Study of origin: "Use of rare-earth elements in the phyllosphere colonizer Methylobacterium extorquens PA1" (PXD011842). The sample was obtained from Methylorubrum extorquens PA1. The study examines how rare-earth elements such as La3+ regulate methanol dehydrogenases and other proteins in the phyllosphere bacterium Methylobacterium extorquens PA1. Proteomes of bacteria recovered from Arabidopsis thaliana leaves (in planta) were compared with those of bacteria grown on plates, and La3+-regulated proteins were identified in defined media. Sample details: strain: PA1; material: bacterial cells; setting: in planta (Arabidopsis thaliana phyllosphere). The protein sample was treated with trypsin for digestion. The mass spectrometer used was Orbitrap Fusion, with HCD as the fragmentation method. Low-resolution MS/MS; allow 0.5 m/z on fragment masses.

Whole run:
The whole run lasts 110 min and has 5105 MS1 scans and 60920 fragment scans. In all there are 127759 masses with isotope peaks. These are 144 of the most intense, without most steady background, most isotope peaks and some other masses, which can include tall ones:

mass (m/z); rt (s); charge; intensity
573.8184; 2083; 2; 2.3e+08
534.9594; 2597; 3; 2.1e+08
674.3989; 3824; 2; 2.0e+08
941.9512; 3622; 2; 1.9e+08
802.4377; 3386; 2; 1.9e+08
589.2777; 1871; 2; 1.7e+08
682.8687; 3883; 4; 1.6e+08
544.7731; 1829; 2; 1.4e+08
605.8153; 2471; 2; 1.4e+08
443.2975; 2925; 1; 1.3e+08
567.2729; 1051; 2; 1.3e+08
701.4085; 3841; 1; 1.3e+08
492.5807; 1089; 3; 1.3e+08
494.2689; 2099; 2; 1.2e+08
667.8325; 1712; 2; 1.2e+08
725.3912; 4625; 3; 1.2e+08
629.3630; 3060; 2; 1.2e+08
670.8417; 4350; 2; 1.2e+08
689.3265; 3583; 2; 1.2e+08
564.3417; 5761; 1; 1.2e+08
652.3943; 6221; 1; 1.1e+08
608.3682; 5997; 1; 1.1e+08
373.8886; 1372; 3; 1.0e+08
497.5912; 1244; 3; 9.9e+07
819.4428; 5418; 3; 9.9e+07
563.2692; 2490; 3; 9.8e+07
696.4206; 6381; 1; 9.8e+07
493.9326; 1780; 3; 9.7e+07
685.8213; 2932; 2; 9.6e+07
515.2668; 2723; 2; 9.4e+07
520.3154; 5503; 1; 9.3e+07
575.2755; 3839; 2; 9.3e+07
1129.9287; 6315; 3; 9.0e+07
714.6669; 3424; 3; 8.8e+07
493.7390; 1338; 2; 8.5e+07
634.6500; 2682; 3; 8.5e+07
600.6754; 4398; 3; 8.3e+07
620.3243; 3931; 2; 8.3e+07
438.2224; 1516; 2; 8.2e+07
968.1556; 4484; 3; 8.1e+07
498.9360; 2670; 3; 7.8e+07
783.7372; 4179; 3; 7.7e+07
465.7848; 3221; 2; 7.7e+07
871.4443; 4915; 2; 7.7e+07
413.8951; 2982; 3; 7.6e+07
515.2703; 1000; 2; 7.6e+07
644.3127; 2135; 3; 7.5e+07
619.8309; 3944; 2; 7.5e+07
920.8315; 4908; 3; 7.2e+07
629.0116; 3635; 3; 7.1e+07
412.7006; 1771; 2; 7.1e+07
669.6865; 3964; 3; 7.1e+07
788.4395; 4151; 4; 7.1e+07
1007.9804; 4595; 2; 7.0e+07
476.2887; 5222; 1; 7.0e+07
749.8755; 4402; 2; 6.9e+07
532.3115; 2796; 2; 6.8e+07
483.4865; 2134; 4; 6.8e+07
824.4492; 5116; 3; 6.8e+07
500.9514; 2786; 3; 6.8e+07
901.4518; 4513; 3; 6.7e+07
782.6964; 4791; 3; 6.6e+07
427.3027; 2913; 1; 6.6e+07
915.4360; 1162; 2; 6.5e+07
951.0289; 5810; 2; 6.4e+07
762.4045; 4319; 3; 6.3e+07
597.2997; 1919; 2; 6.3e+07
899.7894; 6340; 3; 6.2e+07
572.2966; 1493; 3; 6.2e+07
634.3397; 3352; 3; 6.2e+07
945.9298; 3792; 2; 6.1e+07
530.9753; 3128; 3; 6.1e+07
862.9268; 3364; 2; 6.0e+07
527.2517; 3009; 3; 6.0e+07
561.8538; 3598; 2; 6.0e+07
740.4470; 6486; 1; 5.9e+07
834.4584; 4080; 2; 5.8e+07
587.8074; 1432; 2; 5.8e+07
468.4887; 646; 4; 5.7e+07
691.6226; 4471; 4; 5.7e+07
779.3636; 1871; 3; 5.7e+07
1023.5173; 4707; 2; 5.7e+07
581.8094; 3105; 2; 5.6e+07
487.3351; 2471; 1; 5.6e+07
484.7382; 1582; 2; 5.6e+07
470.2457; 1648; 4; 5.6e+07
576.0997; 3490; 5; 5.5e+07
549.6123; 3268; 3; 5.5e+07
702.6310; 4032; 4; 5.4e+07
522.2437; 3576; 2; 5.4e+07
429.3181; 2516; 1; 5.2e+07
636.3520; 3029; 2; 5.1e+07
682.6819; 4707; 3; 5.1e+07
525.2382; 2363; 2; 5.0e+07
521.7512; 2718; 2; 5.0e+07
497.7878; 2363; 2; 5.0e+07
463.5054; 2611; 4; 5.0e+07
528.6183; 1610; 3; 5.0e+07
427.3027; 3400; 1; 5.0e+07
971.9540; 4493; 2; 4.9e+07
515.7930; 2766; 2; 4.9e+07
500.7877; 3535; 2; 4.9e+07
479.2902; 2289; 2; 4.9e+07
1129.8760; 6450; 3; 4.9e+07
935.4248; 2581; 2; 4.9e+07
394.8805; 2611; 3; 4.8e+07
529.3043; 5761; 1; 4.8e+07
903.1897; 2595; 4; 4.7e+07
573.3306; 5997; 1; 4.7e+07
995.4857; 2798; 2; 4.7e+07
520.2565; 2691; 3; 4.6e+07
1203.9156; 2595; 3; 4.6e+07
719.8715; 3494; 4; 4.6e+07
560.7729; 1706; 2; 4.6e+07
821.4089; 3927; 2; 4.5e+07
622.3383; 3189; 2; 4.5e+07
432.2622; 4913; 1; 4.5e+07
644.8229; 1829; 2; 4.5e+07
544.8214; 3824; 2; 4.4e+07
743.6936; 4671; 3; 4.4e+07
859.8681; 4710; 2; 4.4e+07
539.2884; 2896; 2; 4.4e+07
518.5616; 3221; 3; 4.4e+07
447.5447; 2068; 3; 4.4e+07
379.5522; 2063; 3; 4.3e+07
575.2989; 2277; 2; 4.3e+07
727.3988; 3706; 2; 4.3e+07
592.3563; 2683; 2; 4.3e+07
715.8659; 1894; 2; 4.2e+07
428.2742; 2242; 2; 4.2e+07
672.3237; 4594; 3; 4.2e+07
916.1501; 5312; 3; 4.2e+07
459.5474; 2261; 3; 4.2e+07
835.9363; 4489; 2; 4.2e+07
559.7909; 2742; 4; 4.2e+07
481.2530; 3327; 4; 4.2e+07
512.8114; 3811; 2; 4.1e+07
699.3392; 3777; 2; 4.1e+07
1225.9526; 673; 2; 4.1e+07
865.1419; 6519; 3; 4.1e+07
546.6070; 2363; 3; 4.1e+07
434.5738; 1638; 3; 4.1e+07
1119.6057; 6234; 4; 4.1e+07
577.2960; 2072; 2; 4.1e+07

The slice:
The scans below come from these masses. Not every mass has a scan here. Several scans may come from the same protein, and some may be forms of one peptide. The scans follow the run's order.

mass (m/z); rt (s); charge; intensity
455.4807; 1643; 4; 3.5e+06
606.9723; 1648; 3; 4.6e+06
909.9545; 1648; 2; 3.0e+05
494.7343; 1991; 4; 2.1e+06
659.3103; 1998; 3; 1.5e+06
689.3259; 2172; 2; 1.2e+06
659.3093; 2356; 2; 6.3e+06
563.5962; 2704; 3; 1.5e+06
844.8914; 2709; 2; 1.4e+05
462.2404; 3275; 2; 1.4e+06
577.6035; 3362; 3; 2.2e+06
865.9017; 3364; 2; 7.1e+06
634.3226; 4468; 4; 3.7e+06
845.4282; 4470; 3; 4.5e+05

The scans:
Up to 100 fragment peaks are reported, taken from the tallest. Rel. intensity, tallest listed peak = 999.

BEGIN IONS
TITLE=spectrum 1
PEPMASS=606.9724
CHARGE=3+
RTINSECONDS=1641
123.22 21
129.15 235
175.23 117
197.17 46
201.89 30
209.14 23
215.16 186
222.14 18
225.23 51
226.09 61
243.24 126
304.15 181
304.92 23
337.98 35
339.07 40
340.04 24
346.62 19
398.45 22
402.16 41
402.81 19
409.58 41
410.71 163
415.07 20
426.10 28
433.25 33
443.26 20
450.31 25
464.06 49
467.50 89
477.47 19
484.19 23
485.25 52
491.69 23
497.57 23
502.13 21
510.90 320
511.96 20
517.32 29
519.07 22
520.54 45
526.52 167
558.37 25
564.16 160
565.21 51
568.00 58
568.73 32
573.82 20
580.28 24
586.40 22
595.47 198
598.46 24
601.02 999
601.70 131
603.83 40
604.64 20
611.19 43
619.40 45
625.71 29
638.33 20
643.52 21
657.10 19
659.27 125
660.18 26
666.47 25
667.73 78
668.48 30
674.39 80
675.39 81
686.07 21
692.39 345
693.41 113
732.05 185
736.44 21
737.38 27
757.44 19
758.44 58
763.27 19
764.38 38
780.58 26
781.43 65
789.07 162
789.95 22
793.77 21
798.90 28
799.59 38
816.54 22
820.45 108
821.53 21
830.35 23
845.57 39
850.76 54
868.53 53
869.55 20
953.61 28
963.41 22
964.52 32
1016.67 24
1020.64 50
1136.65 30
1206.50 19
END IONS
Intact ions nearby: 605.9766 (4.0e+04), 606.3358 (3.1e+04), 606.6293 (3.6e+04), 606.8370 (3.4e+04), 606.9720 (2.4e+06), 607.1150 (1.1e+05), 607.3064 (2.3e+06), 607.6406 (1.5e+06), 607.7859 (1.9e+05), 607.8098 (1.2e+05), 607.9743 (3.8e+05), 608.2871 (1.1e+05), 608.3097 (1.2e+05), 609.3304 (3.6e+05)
Peptide: ELNKQADSIKQMEER
Probability correct: 0.99
Alternatives: none close
From: Methanol dehydrogenase [cytochrome c] subunit 2 (mxaI, A0A2N9AL61, Methylorubrum extorquens)
Ion assignments: 175.23 [y1], 215.16 [a2], 225.23 [b2-H2O], 243.24 [b2], 304.15 [y2], 410.71 [y6 2+], 433.25 [y3], 467.50 [y7 2+], 485.25 [b4], 510.90 [y8 2+], 526.52 [y13 3+], 595.47 [b5-H2O or y10-NH3 2+], 601.02 [p-H2O 3+], 603.83 [y10 2+], 659.27 [y11-NH3 2+ or y11-H2O 2+], 674.39 [y5-H2O], 675.39 [y5-NH3], 692.39 [y5], 693.41 [y5 13C], 732.05 [y12 2+], 758.44 [b13 2+], 781.43 [b7-H2O], 789.07 [y13 2+], 799.59 [b7], 820.45 [y6], 821.53 [y6 13C], 845.57 [y14 2+], 1020.64 [y8]

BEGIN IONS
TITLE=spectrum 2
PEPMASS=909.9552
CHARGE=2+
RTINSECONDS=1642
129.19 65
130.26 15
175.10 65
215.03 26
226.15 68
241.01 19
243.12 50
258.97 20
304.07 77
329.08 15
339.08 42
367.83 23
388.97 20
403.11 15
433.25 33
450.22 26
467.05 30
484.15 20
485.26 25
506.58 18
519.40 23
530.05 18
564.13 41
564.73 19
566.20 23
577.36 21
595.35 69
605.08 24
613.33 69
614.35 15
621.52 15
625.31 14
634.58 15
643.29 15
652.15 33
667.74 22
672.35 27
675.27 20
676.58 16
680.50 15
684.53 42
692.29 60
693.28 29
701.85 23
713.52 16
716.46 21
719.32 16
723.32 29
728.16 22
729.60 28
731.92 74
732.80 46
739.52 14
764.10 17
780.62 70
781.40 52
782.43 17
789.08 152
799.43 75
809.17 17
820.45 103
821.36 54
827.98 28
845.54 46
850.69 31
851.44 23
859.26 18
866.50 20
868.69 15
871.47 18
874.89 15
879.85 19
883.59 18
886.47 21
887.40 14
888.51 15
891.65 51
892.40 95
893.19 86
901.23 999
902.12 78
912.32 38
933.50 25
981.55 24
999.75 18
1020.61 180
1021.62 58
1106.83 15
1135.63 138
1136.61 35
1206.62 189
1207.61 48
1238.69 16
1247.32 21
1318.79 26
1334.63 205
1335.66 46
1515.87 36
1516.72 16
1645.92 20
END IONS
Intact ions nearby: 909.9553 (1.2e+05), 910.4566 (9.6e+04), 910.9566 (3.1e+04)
The same neutral mass as scan 1, in a different charge state and at about the same time. Shared peaks include that scan's y2, y3, y5, y6, y8, y12 2+, y13 2+ and y14 2+.
Peptide: ELNKQADSIKQMEER
Probability correct: 0.99
Alternatives: none close
From: Methanol dehydrogenase [cytochrome c] subunit 2 (mxaI, A0A2N9AL61, Methylorubrum extorquens)
Ion assignments: 175.10 [y1], 226.15 [b2-NH3], 243.12 [b2], 304.07 [y2], 339.08 [b3-H2O], 433.25 [y3], 485.26 [b4], 595.35 [b5-H2O], 613.33 [b5], 614.35 [b5 13C], 675.27 [y5-NH3], 692.29 [y5], 693.28 [y5 13C], 731.92 [y12 2+], 789.08 [y13 2+], 799.43 [b7], 820.45 [y6], 821.36 [y6 13C], 845.54 [y14 2+], 886.47 [b8], 887.40 [b8 13C], 901.23 [p-H2O 2+], 933.50 [y7], 981.55 [b9-H2O], 1020.61 [y8], 1021.62 [y8 13C], 1135.63 [y9], 1136.61 [y9 13C], 1206.62 [y10], 1207.61 [y10 13C], 1334.63 [y11], 1335.66 [y11 13C], 1515.87 [b13], 1516.72 [b13 13C]

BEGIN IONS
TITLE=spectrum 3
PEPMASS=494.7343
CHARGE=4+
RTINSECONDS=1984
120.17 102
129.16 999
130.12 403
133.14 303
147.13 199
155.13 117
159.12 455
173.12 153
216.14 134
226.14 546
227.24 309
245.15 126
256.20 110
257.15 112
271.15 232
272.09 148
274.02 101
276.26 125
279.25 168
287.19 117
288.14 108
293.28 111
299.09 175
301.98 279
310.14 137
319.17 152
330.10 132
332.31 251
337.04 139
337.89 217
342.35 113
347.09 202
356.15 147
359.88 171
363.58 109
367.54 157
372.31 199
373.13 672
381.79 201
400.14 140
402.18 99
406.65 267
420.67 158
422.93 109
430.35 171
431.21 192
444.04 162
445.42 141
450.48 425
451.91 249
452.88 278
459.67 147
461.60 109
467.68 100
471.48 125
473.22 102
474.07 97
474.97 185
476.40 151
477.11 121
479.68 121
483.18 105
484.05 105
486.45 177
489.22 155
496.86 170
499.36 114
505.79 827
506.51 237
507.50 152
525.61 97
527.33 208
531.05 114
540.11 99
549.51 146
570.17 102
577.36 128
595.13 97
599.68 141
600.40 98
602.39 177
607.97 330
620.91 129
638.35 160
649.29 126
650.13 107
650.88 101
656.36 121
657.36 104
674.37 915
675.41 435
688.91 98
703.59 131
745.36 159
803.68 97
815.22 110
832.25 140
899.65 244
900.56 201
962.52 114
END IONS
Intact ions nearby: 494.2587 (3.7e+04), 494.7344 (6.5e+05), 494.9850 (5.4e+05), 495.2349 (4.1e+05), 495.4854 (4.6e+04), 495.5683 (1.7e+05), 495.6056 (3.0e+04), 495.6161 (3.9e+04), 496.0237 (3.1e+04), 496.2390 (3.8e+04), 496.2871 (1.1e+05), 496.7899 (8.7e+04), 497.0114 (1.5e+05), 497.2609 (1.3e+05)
Peptide: C(+57.02)KAAGNC(+57.02)WEPKPGFPEK
Probability correct: 0.99
Alternatives: none close
From: Methanol dehydrogenase [cytochrome c] subunit 2 (mxaI, A0A2N9AL61, Methylorubrum extorquens)
Ion assignments: 120.17 [imm F], 129.16 [y1-H2O], 133.14 [a1], 147.13 [y1], 159.12 [imm W], 271.15 [b2-H2O], 276.26 [y2], 373.13 [y3], 431.21 [b4], 450.48 [y8 2+], 474.97 [b8 2+], 577.36 [y5], 602.39 [b6], 607.97 [y10 2+], 674.37 [y6], 675.41 [y6 13C], 899.65 [y8 or y16-H2O 2+]

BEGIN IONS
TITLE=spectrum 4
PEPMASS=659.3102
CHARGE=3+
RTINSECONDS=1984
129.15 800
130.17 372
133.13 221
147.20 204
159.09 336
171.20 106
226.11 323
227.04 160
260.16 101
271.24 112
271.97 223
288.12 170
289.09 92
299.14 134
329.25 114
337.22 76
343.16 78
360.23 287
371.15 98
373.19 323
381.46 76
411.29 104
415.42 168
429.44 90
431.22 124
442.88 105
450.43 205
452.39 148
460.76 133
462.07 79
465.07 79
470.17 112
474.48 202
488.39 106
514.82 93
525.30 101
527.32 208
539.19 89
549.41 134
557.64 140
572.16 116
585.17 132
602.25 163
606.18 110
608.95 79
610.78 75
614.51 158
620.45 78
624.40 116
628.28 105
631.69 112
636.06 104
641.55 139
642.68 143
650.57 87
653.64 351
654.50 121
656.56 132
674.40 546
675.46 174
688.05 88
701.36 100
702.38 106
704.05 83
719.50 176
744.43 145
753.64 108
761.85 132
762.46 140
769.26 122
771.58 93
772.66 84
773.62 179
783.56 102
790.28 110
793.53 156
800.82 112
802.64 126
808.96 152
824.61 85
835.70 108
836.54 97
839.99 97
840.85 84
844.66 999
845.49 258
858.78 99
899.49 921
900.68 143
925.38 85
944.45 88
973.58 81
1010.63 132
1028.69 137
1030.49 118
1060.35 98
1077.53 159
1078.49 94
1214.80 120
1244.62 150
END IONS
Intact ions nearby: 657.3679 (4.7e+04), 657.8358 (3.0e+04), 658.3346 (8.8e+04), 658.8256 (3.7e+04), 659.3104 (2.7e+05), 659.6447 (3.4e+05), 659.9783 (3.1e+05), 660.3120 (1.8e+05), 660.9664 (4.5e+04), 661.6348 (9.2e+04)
Same neutral mass as scan 3, in a different charge state and at about the same time. Shared peaks include scan 3's b4, b6, y1, y3, y6 and y8 2+.
Peptide: C(+57.02)KAAGNC(+57.02)WEPKPGFPEK
Probability correct: 0.99
Alternatives: none close
From: Methanol dehydrogenase [cytochrome c] subunit 2 (mxaI, A0A2N9AL61, Methylorubrum extorquens)
Ion assignments: 129.15 [y1-H2O], 133.13 [a1], 147.20 [y1], 159.09 [imm W], 271.24 [b2-H2O], 343.16 [b3-NH3], 360.23 [b3], 373.19 [y3], 431.22 [b4], 450.43 [y8 2+], 488.39 [b5], 514.82 [y9 2+], 539.19 [b9 2+], 602.25 [b6], 610.78 [b16 3+], 653.64 [p-H2O 3+], 674.40 [y6], 675.46 [y6 13C], 688.05 [y11 2+], 762.46 [b7], 773.62 [y13 2+], 802.64 [y7 or b14 2+], 808.96 [y14 2+], 844.66 [y15 2+], 899.49 [y8], 900.68 [y8 13C], 1028.69 [y9], 1077.53 [b9], 1078.49 [b9 13C], 1214.80 [y10]

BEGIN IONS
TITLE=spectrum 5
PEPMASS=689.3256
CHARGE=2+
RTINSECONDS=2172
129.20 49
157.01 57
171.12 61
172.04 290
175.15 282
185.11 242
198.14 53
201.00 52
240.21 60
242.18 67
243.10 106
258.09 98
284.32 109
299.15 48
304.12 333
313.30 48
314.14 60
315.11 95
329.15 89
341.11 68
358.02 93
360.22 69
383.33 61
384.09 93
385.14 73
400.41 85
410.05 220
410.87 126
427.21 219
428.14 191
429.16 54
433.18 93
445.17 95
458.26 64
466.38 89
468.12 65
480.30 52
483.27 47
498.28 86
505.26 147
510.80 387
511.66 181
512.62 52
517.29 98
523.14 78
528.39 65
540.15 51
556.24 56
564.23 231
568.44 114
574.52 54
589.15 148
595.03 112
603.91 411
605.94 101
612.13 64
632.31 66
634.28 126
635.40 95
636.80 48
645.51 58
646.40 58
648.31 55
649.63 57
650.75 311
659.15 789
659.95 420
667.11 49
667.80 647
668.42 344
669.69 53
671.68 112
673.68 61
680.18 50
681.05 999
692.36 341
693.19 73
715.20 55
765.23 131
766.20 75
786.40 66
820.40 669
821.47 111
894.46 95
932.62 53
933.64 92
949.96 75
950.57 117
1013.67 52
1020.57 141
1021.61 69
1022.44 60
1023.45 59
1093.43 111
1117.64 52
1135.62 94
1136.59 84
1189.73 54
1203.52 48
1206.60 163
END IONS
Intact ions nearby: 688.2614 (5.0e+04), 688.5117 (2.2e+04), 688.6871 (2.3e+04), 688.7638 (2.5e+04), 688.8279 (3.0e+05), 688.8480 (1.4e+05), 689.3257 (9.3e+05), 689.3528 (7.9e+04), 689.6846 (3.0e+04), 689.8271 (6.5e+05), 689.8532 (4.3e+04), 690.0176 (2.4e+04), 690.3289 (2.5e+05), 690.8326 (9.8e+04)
Compared with scan 1, this peptide measures about 441.26 Da lighter. The peaks in common include scan 1's y1, y2, y3, y5, y6, y8, y8 2+ and y10 2+. Moved by the same mass, divided by the ion's charge: that scan's b7 to 358.02 (b3 here), y13 2+ to 568.44 (y9 2+ here).
Peptide: (+43.01)-QADSIKQMEER
Probability correct: 0.90
Alternatives: none close
From: Methanol dehydrogenase [cytochrome c] subunit 2 (mxaI, A0A2N9AL61, Methylorubrum extorquens)
Ion assignments: 172.04 [b1], 175.15 [y1], 243.10 [b2], 304.12 [y2], 341.11 [b3-NH3], 358.02 [b3], 427.21 [b4-H2O], 433.18 [y3], 445.17 [b4], 510.80 [y8 2+], 564.23 [y4], 568.44 [y9 2+], 603.91 [y10 2+], 668.42 [b6-H2O], 692.36 [y5], 693.19 [y5 13C], 786.40 [a7], 820.40 [y6], 821.47 [y6 13C], 933.64 [y7], 1020.57 [y8], 1021.61 [y8 13C], 1117.64 [y9-H2O], 1135.62 [y9], 1136.59 [y9 13C], 1203.52 [b10], 1206.60 [y10]

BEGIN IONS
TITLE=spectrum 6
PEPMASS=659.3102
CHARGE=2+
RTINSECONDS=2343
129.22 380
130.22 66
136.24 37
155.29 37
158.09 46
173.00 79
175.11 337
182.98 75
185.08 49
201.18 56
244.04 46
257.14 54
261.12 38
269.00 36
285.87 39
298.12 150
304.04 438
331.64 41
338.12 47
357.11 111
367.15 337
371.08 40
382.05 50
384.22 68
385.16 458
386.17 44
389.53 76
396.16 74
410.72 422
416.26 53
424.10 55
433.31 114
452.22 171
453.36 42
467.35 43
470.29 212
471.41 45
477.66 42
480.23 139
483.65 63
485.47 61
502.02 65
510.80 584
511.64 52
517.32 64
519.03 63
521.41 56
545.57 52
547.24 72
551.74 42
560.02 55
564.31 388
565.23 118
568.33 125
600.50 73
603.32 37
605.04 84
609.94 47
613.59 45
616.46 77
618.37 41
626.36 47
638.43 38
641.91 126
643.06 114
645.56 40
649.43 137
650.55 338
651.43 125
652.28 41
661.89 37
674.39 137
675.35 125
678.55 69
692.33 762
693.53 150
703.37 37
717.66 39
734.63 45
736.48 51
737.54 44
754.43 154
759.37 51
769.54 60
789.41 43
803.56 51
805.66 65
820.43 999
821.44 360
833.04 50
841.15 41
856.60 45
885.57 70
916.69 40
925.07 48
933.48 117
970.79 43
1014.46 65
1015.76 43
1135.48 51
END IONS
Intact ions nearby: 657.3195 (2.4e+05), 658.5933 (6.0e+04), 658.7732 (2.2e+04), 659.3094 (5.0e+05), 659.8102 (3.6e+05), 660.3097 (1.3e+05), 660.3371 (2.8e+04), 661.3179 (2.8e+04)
Relative to scan 5, the neutral mass is about 60.03 Da lighter. Recurring here: that scan's y3, y4, y5, y6, y7, y8 2+, y9 and y9 2+. Moved by the same mass: that scan's b3 to 298.12, b4 to 385.16.
Peptide: (-17.03)-QADSIKQMEER
Probability correct: 0.99
Alternatives: none close
From: Methanol dehydrogenase [cytochrome c] subunit 2 (mxaI, A0A2N9AL61, Methylorubrum extorquens)
Ion assignments: 158.09 [y1-NH3], 175.11 [y1], 298.12 [b3], 304.04 [y2], 357.11 [a4], 367.15 [b4-H2O], 385.16 [b4], 386.17 [b4 13C], 410.72 [y6 2+], 416.26 [y3-NH3], 433.31 [y3], 470.29 [a5], 480.23 [b5-H2O], 510.80 [y8 2+], 547.24 [y4-NH3], 564.31 [y4], 565.23 [y4 13C], 568.33 [y9 2+], 626.36 [b6], 650.55 [p-H2O 2+], 674.39 [y5-H2O], 692.33 [y5], 693.53 [y5 13C], 736.48 [b7-H2O], 754.43 [b7], 820.43 [y6], 821.44 [y6 13C], 885.57 [b8], 933.48 [y7], 1014.46 [b9], 1135.48 [y9]

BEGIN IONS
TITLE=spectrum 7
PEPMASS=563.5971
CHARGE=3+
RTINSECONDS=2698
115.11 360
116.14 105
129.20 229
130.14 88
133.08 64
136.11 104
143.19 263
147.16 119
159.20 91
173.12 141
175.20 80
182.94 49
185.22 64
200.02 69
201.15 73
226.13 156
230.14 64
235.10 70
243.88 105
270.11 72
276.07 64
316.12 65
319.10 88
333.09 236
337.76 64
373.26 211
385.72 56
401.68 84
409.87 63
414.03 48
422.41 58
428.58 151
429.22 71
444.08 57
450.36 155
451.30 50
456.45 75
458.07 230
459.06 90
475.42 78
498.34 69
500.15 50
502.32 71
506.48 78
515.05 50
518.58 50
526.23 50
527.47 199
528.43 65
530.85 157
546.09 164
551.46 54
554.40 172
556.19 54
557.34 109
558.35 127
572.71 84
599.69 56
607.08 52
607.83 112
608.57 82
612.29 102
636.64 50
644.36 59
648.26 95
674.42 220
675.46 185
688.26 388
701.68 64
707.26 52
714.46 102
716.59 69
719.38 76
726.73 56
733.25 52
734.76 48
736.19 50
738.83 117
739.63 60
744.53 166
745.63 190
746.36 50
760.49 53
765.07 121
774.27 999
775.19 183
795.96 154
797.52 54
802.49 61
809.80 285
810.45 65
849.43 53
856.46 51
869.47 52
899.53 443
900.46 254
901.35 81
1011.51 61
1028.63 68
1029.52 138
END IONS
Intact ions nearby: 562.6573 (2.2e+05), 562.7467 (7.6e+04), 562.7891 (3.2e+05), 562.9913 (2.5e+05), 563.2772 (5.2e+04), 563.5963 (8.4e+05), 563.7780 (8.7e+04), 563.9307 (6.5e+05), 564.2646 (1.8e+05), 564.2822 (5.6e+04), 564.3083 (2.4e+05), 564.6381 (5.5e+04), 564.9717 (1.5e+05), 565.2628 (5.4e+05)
Relative to scan 3, this peptide measures about 287.14 Da lighter. Recurring here: that scan's y1, y2, y3, y6, y8 2+ and y10 2+.
Peptide: AAGN(+0.98)C(+57.02)WEPKPGFPEK
Probability correct: 0.90
Alternatives: none close
From: Methanol dehydrogenase [cytochrome c] subunit 2 (mxaI, A0A2N9AL61, Methylorubrum extorquens)
Ion assignments: 115.11 [a2], 129.20 [y1-H2O], 143.19 [b2], 147.16 [y1], 159.20 [imm W], 200.02 [b3], 276.07 [y2], 373.26 [y3], 401.68 [y7 2+], 450.36 [y8 2+], 502.32 [y4-H2O], 515.05 [y9 2+], 607.83 [y10 2+], 674.42 [y6], 688.26 [y11 2+], 745.63 [y12 2+], 765.07 [y13-H2O 2+], 774.27 [y13 2+], 802.49 [y7], 809.80 [y14 2+], 899.53 [y8], 900.46 [y8 13C], 1028.63 [y9]

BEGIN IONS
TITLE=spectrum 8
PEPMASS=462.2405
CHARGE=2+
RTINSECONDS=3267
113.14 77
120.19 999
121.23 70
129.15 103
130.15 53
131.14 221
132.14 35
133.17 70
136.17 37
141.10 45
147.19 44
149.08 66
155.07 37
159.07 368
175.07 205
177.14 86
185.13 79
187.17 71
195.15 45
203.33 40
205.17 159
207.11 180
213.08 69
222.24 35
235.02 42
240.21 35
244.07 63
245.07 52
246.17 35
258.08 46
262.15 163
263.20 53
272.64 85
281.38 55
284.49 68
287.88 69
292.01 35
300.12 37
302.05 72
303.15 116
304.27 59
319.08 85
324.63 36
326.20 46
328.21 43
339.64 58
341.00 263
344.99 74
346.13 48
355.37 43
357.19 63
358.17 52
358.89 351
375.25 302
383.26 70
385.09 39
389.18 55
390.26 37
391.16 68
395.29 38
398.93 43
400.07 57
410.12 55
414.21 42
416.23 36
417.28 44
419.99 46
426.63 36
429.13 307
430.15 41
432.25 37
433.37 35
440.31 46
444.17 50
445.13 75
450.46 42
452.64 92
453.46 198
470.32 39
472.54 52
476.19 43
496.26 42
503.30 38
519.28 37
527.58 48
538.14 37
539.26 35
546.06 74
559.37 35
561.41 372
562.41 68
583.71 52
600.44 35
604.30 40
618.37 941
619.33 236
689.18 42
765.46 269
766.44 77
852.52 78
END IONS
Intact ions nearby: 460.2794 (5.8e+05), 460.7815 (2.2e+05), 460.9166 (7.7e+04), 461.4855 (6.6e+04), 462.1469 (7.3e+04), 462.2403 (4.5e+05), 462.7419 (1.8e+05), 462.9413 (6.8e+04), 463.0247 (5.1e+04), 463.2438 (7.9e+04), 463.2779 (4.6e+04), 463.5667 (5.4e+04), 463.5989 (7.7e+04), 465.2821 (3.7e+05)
Peptide: ASFGWISR
Probability correct: 0.99
Alternatives: none close
From: Uncharacterized protein (KEC54_17030, A0AAX3W9Q9, Methylorubrum extorquens)
Ion assignments: 120.19 [imm F], 131.14 [a2], 141.10 [b2-H2O], 175.07 [y1], 262.15 [y2], 375.25 [y3], 453.46 [p-H2O 2+], 561.41 [y4], 562.41 [y4 13C], 618.37 [y5], 619.33 [y5 13C], 765.46 [y6], 766.44 [y6 13C], 852.52 [y7]

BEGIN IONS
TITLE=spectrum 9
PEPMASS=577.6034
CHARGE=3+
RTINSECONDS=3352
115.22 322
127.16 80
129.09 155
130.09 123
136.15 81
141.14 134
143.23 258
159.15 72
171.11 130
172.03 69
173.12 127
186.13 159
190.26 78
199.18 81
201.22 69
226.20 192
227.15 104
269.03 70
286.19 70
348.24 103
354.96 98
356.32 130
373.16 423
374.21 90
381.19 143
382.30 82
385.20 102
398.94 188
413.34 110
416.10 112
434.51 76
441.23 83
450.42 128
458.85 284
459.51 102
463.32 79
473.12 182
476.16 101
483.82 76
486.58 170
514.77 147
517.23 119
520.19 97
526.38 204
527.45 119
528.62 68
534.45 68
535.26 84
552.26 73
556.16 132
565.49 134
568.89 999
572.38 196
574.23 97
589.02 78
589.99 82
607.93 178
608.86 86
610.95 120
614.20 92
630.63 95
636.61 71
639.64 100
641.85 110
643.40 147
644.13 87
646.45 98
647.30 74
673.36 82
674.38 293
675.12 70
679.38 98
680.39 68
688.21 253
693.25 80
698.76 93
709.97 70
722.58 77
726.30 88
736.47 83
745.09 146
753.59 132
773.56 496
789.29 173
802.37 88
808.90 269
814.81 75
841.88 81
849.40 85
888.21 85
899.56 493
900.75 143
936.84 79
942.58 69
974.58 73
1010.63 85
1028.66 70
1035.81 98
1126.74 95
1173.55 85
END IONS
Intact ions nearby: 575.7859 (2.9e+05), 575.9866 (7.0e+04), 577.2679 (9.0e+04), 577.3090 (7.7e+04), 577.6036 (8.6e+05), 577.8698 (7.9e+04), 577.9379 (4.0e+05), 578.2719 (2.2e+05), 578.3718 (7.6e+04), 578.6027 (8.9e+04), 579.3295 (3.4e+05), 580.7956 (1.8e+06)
Against scan 7, this peptide measures about 42.02 Da heavier. Shared peaks include scan 7's y3, y6, y8, y8 2+, y9, y9 2+, y10 2+ and y11 2+.
Peptide: (+43.01)-AAGNC(+57.02)WEPKPGFPEK
Probability correct: 0.85
Alternatives: none close
From: Methanol dehydrogenase [cytochrome c] subunit 2 (mxaI, A0A2N9AL61, Methylorubrum extorquens)
Ion assignments: 115.22 [b1], 129.09 [y1-H2O], 159.15 [imm W], 186.13 [b2], 373.16 [y3], 374.21 [y3 13C], 450.42 [y8 2+], 514.77 [y9 2+], 517.23 [b5], 520.19 [y4 or b9-H2O 2+], 568.89 [b10-H2O 2+], 607.93 [y10 2+], 674.38 [y6], 688.21 [y11 2+], 745.09 [y12 2+], 773.56 [y13 2+], 808.90 [y14 2+], 899.56 [y8], 900.75 [y8 13C], 1028.66 [y9]

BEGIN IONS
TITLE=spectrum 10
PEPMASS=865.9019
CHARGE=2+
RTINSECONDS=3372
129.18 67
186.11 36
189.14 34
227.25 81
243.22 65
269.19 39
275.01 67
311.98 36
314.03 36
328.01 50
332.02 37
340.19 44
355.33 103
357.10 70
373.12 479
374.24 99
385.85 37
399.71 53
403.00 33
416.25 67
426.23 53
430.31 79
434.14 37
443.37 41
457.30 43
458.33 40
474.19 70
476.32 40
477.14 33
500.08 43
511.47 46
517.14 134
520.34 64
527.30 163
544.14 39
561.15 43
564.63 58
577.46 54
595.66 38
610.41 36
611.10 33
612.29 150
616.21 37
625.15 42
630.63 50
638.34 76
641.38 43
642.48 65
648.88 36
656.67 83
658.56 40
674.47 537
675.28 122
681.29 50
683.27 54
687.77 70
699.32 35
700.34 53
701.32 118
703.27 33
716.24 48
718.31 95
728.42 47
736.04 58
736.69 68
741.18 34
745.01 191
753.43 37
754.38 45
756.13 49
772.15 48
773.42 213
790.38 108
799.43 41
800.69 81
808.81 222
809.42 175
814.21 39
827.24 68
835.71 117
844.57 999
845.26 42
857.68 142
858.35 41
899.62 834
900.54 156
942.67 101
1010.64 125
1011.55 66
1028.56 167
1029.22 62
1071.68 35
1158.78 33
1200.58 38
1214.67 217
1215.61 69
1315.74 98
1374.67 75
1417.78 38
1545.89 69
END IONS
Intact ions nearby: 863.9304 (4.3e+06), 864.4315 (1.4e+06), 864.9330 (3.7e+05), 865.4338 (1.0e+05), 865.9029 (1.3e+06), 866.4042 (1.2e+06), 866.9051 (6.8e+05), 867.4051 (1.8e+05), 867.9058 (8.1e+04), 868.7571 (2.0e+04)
The same neutral mass as scan 9, at another charge and at about the same time. Recurring here: scan 9's b5, y3, y6, y8, y9, y12 2+, y13 2+ and y14 2+.
Peptide: (+43.01)-AAGNC(+57.02)WEPKPGFPEK
Probability correct: 0.85
Alternatives: none close
From: Methanol dehydrogenase [cytochrome c] subunit 2 (mxaI, A0A2N9AL61, Methylorubrum extorquens)
Ion assignments: 129.18 [y1-H2O], 186.11 [b2], 243.22 [b3], 340.19 [b4-NH3], 355.33 [y3-H2O], 357.10 [b4], 373.12 [y3], 374.24 [y3 13C], 500.08 [b5-NH3], 517.14 [b5], 520.34 [y4], 577.46 [y5], 674.47 [y6], 703.27 [b6], 745.01 [y12 2+], 773.42 [y13 2+], 808.81 [y14 2+], 814.21 [b7-H2O], 899.62 [y8], 900.54 [y8 13C], 1010.64 [y9-H2O], 1028.56 [y9], 1214.67 [y10], 1215.61 [y10 13C], 1374.67 [y11], 1545.89 [y13]

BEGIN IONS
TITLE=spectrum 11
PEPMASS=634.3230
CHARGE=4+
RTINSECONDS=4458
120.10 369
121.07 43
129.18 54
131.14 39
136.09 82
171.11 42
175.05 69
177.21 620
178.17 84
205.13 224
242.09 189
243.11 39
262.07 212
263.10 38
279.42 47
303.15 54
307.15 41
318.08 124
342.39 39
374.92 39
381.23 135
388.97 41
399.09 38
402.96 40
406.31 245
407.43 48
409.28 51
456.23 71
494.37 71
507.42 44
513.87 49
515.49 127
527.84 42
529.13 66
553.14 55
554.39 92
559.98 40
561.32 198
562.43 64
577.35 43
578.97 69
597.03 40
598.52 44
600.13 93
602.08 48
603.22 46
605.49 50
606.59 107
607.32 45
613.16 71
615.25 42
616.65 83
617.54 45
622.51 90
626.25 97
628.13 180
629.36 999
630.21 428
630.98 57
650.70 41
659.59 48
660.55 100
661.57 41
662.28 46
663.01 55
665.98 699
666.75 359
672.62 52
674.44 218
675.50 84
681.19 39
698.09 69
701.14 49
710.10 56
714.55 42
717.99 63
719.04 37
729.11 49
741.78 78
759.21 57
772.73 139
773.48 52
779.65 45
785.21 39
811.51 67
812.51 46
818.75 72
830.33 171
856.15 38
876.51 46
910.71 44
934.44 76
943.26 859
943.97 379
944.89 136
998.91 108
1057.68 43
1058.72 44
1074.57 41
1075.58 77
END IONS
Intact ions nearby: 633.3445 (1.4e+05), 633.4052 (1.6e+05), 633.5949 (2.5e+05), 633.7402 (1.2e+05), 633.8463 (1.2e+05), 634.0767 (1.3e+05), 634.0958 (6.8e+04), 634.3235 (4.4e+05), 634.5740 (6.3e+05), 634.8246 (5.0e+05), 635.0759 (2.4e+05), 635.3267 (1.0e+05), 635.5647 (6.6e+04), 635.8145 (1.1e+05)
Peptide: GFGFIQPEDGSKDVFVHISAVER
Probability correct: 0.99
Alternatives: none close
From: Cold-shock protein (cspE, A0A1S1P5F5, Methylorubrum extorquens)
Ion assignments: 120.10 [imm F], 175.05 [y1], 177.21 [a2], 205.13 [b2], 262.07 [b3], 381.23 [a4], 406.31 [y7 2+], 409.28 [b4], 515.49 [y14 3+], 561.32 [y5], 562.43 [y5 13C], 629.36 [y17 3+], 674.44 [y6], 675.50 [y6 13C], 772.73 [y14 2+], 811.51 [y7], 830.33 [y15 2+], 876.51 [b8], 943.26 [y17 2+]

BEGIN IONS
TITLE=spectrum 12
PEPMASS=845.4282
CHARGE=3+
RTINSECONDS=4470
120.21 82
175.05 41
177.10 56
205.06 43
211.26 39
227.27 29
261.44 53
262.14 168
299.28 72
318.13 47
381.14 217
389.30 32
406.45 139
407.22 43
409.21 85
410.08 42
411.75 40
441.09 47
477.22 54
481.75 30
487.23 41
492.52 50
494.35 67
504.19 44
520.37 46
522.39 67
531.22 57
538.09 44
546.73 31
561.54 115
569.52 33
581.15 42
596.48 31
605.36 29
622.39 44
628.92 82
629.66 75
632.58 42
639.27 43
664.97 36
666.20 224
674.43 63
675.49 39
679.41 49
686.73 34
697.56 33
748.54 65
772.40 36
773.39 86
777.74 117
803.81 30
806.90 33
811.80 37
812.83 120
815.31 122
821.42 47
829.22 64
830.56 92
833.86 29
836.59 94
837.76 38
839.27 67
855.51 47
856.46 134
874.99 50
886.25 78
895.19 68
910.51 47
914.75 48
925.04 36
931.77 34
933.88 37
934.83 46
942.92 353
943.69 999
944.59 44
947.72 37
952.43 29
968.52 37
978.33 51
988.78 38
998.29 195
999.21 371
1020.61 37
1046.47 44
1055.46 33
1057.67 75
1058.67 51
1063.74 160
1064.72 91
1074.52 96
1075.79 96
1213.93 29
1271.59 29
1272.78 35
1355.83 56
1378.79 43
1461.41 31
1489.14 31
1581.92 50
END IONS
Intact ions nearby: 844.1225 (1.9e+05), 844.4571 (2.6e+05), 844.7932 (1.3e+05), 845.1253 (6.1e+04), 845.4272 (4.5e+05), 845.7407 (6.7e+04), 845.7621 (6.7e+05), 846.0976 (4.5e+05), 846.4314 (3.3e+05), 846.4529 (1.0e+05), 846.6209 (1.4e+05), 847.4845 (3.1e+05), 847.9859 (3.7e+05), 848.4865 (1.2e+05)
Same neutral mass as scan 11, at another charge and at about the same time. Shared peaks include scan 11's b2, b3, b4, y1, y5, y6, y7 2+ and y17 2+.
Peptide: GFGFIQPEDGSKDVFVHISAVER
Probability correct: 0.99
Alternatives: none close
From: Cold-shock protein (cspE, A0A1S1P5F5, Methylorubrum extorquens)
Ion assignments: 120.21 [imm F], 175.05 [y1], 177.10 [a2], 205.06 [b2], 262.14 [b3], 381.14 [a4], 406.45 [y7 2+], 409.21 [b4], 522.39 [b5], 561.54 [y5], 674.43 [y6], 777.74 [y21 3+], 812.83 [b15 2+], 910.51 [y8], 942.92 [y17 2+], 998.29 [y18-H2O 2+], 1057.67 [y9], 1058.67 [y9 13C], 1063.74 [y19 2+], 1271.59 [y11], 1378.79 [b13]

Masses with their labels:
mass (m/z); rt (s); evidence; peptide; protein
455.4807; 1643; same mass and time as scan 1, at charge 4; ELNKQADSIKQMEER; mxaI
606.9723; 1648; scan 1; ELNKQADSIKQMEER; mxaI
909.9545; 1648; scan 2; ELNKQADSIKQMEER; mxaI
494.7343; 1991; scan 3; C(+57.02)KAAGNC(+57.02)WEPKPGFPEK; mxaI
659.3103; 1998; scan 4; C(+57.02)KAAGNC(+57.02)WEPKPGFPEK; mxaI
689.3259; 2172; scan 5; (+43.01)-QADSIKQMEER; mxaI
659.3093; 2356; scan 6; (-17.03)-QADSIKQMEER; mxaI
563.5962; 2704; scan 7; AAGN(+0.98)C(+57.02)WEPKPGFPEK; mxaI
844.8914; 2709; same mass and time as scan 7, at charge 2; AAGN(+0.98)C(+57.02)WEPKPGFPEK; mxaI
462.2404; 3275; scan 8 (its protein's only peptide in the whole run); ASFGWISR; Uncharacterized protein (A0AAX3W9Q9) (rests on one peptide)
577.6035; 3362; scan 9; (+43.01)-AAGNC(+57.02)WEPKPGFPEK; mxaI
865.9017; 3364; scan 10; (+43.01)-AAGNC(+57.02)WEPKPGFPEK; mxaI
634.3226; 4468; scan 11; GFGFIQPEDGSKDVFVHISAVER; cspE
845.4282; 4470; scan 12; GFGFIQPEDGSKDVFVHISAVER; cspE

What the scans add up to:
- Scans 1, 2, 3, 4, 5, 6, 7, 9 and 10: 4 peptides of Methanol dehydrogenase [cytochrome c] subunit 2 (mxaI, A0A2N9AL61, Methylorubrum extorquens). These scans cover residues 28-44 and 58-72 of its 96 residues.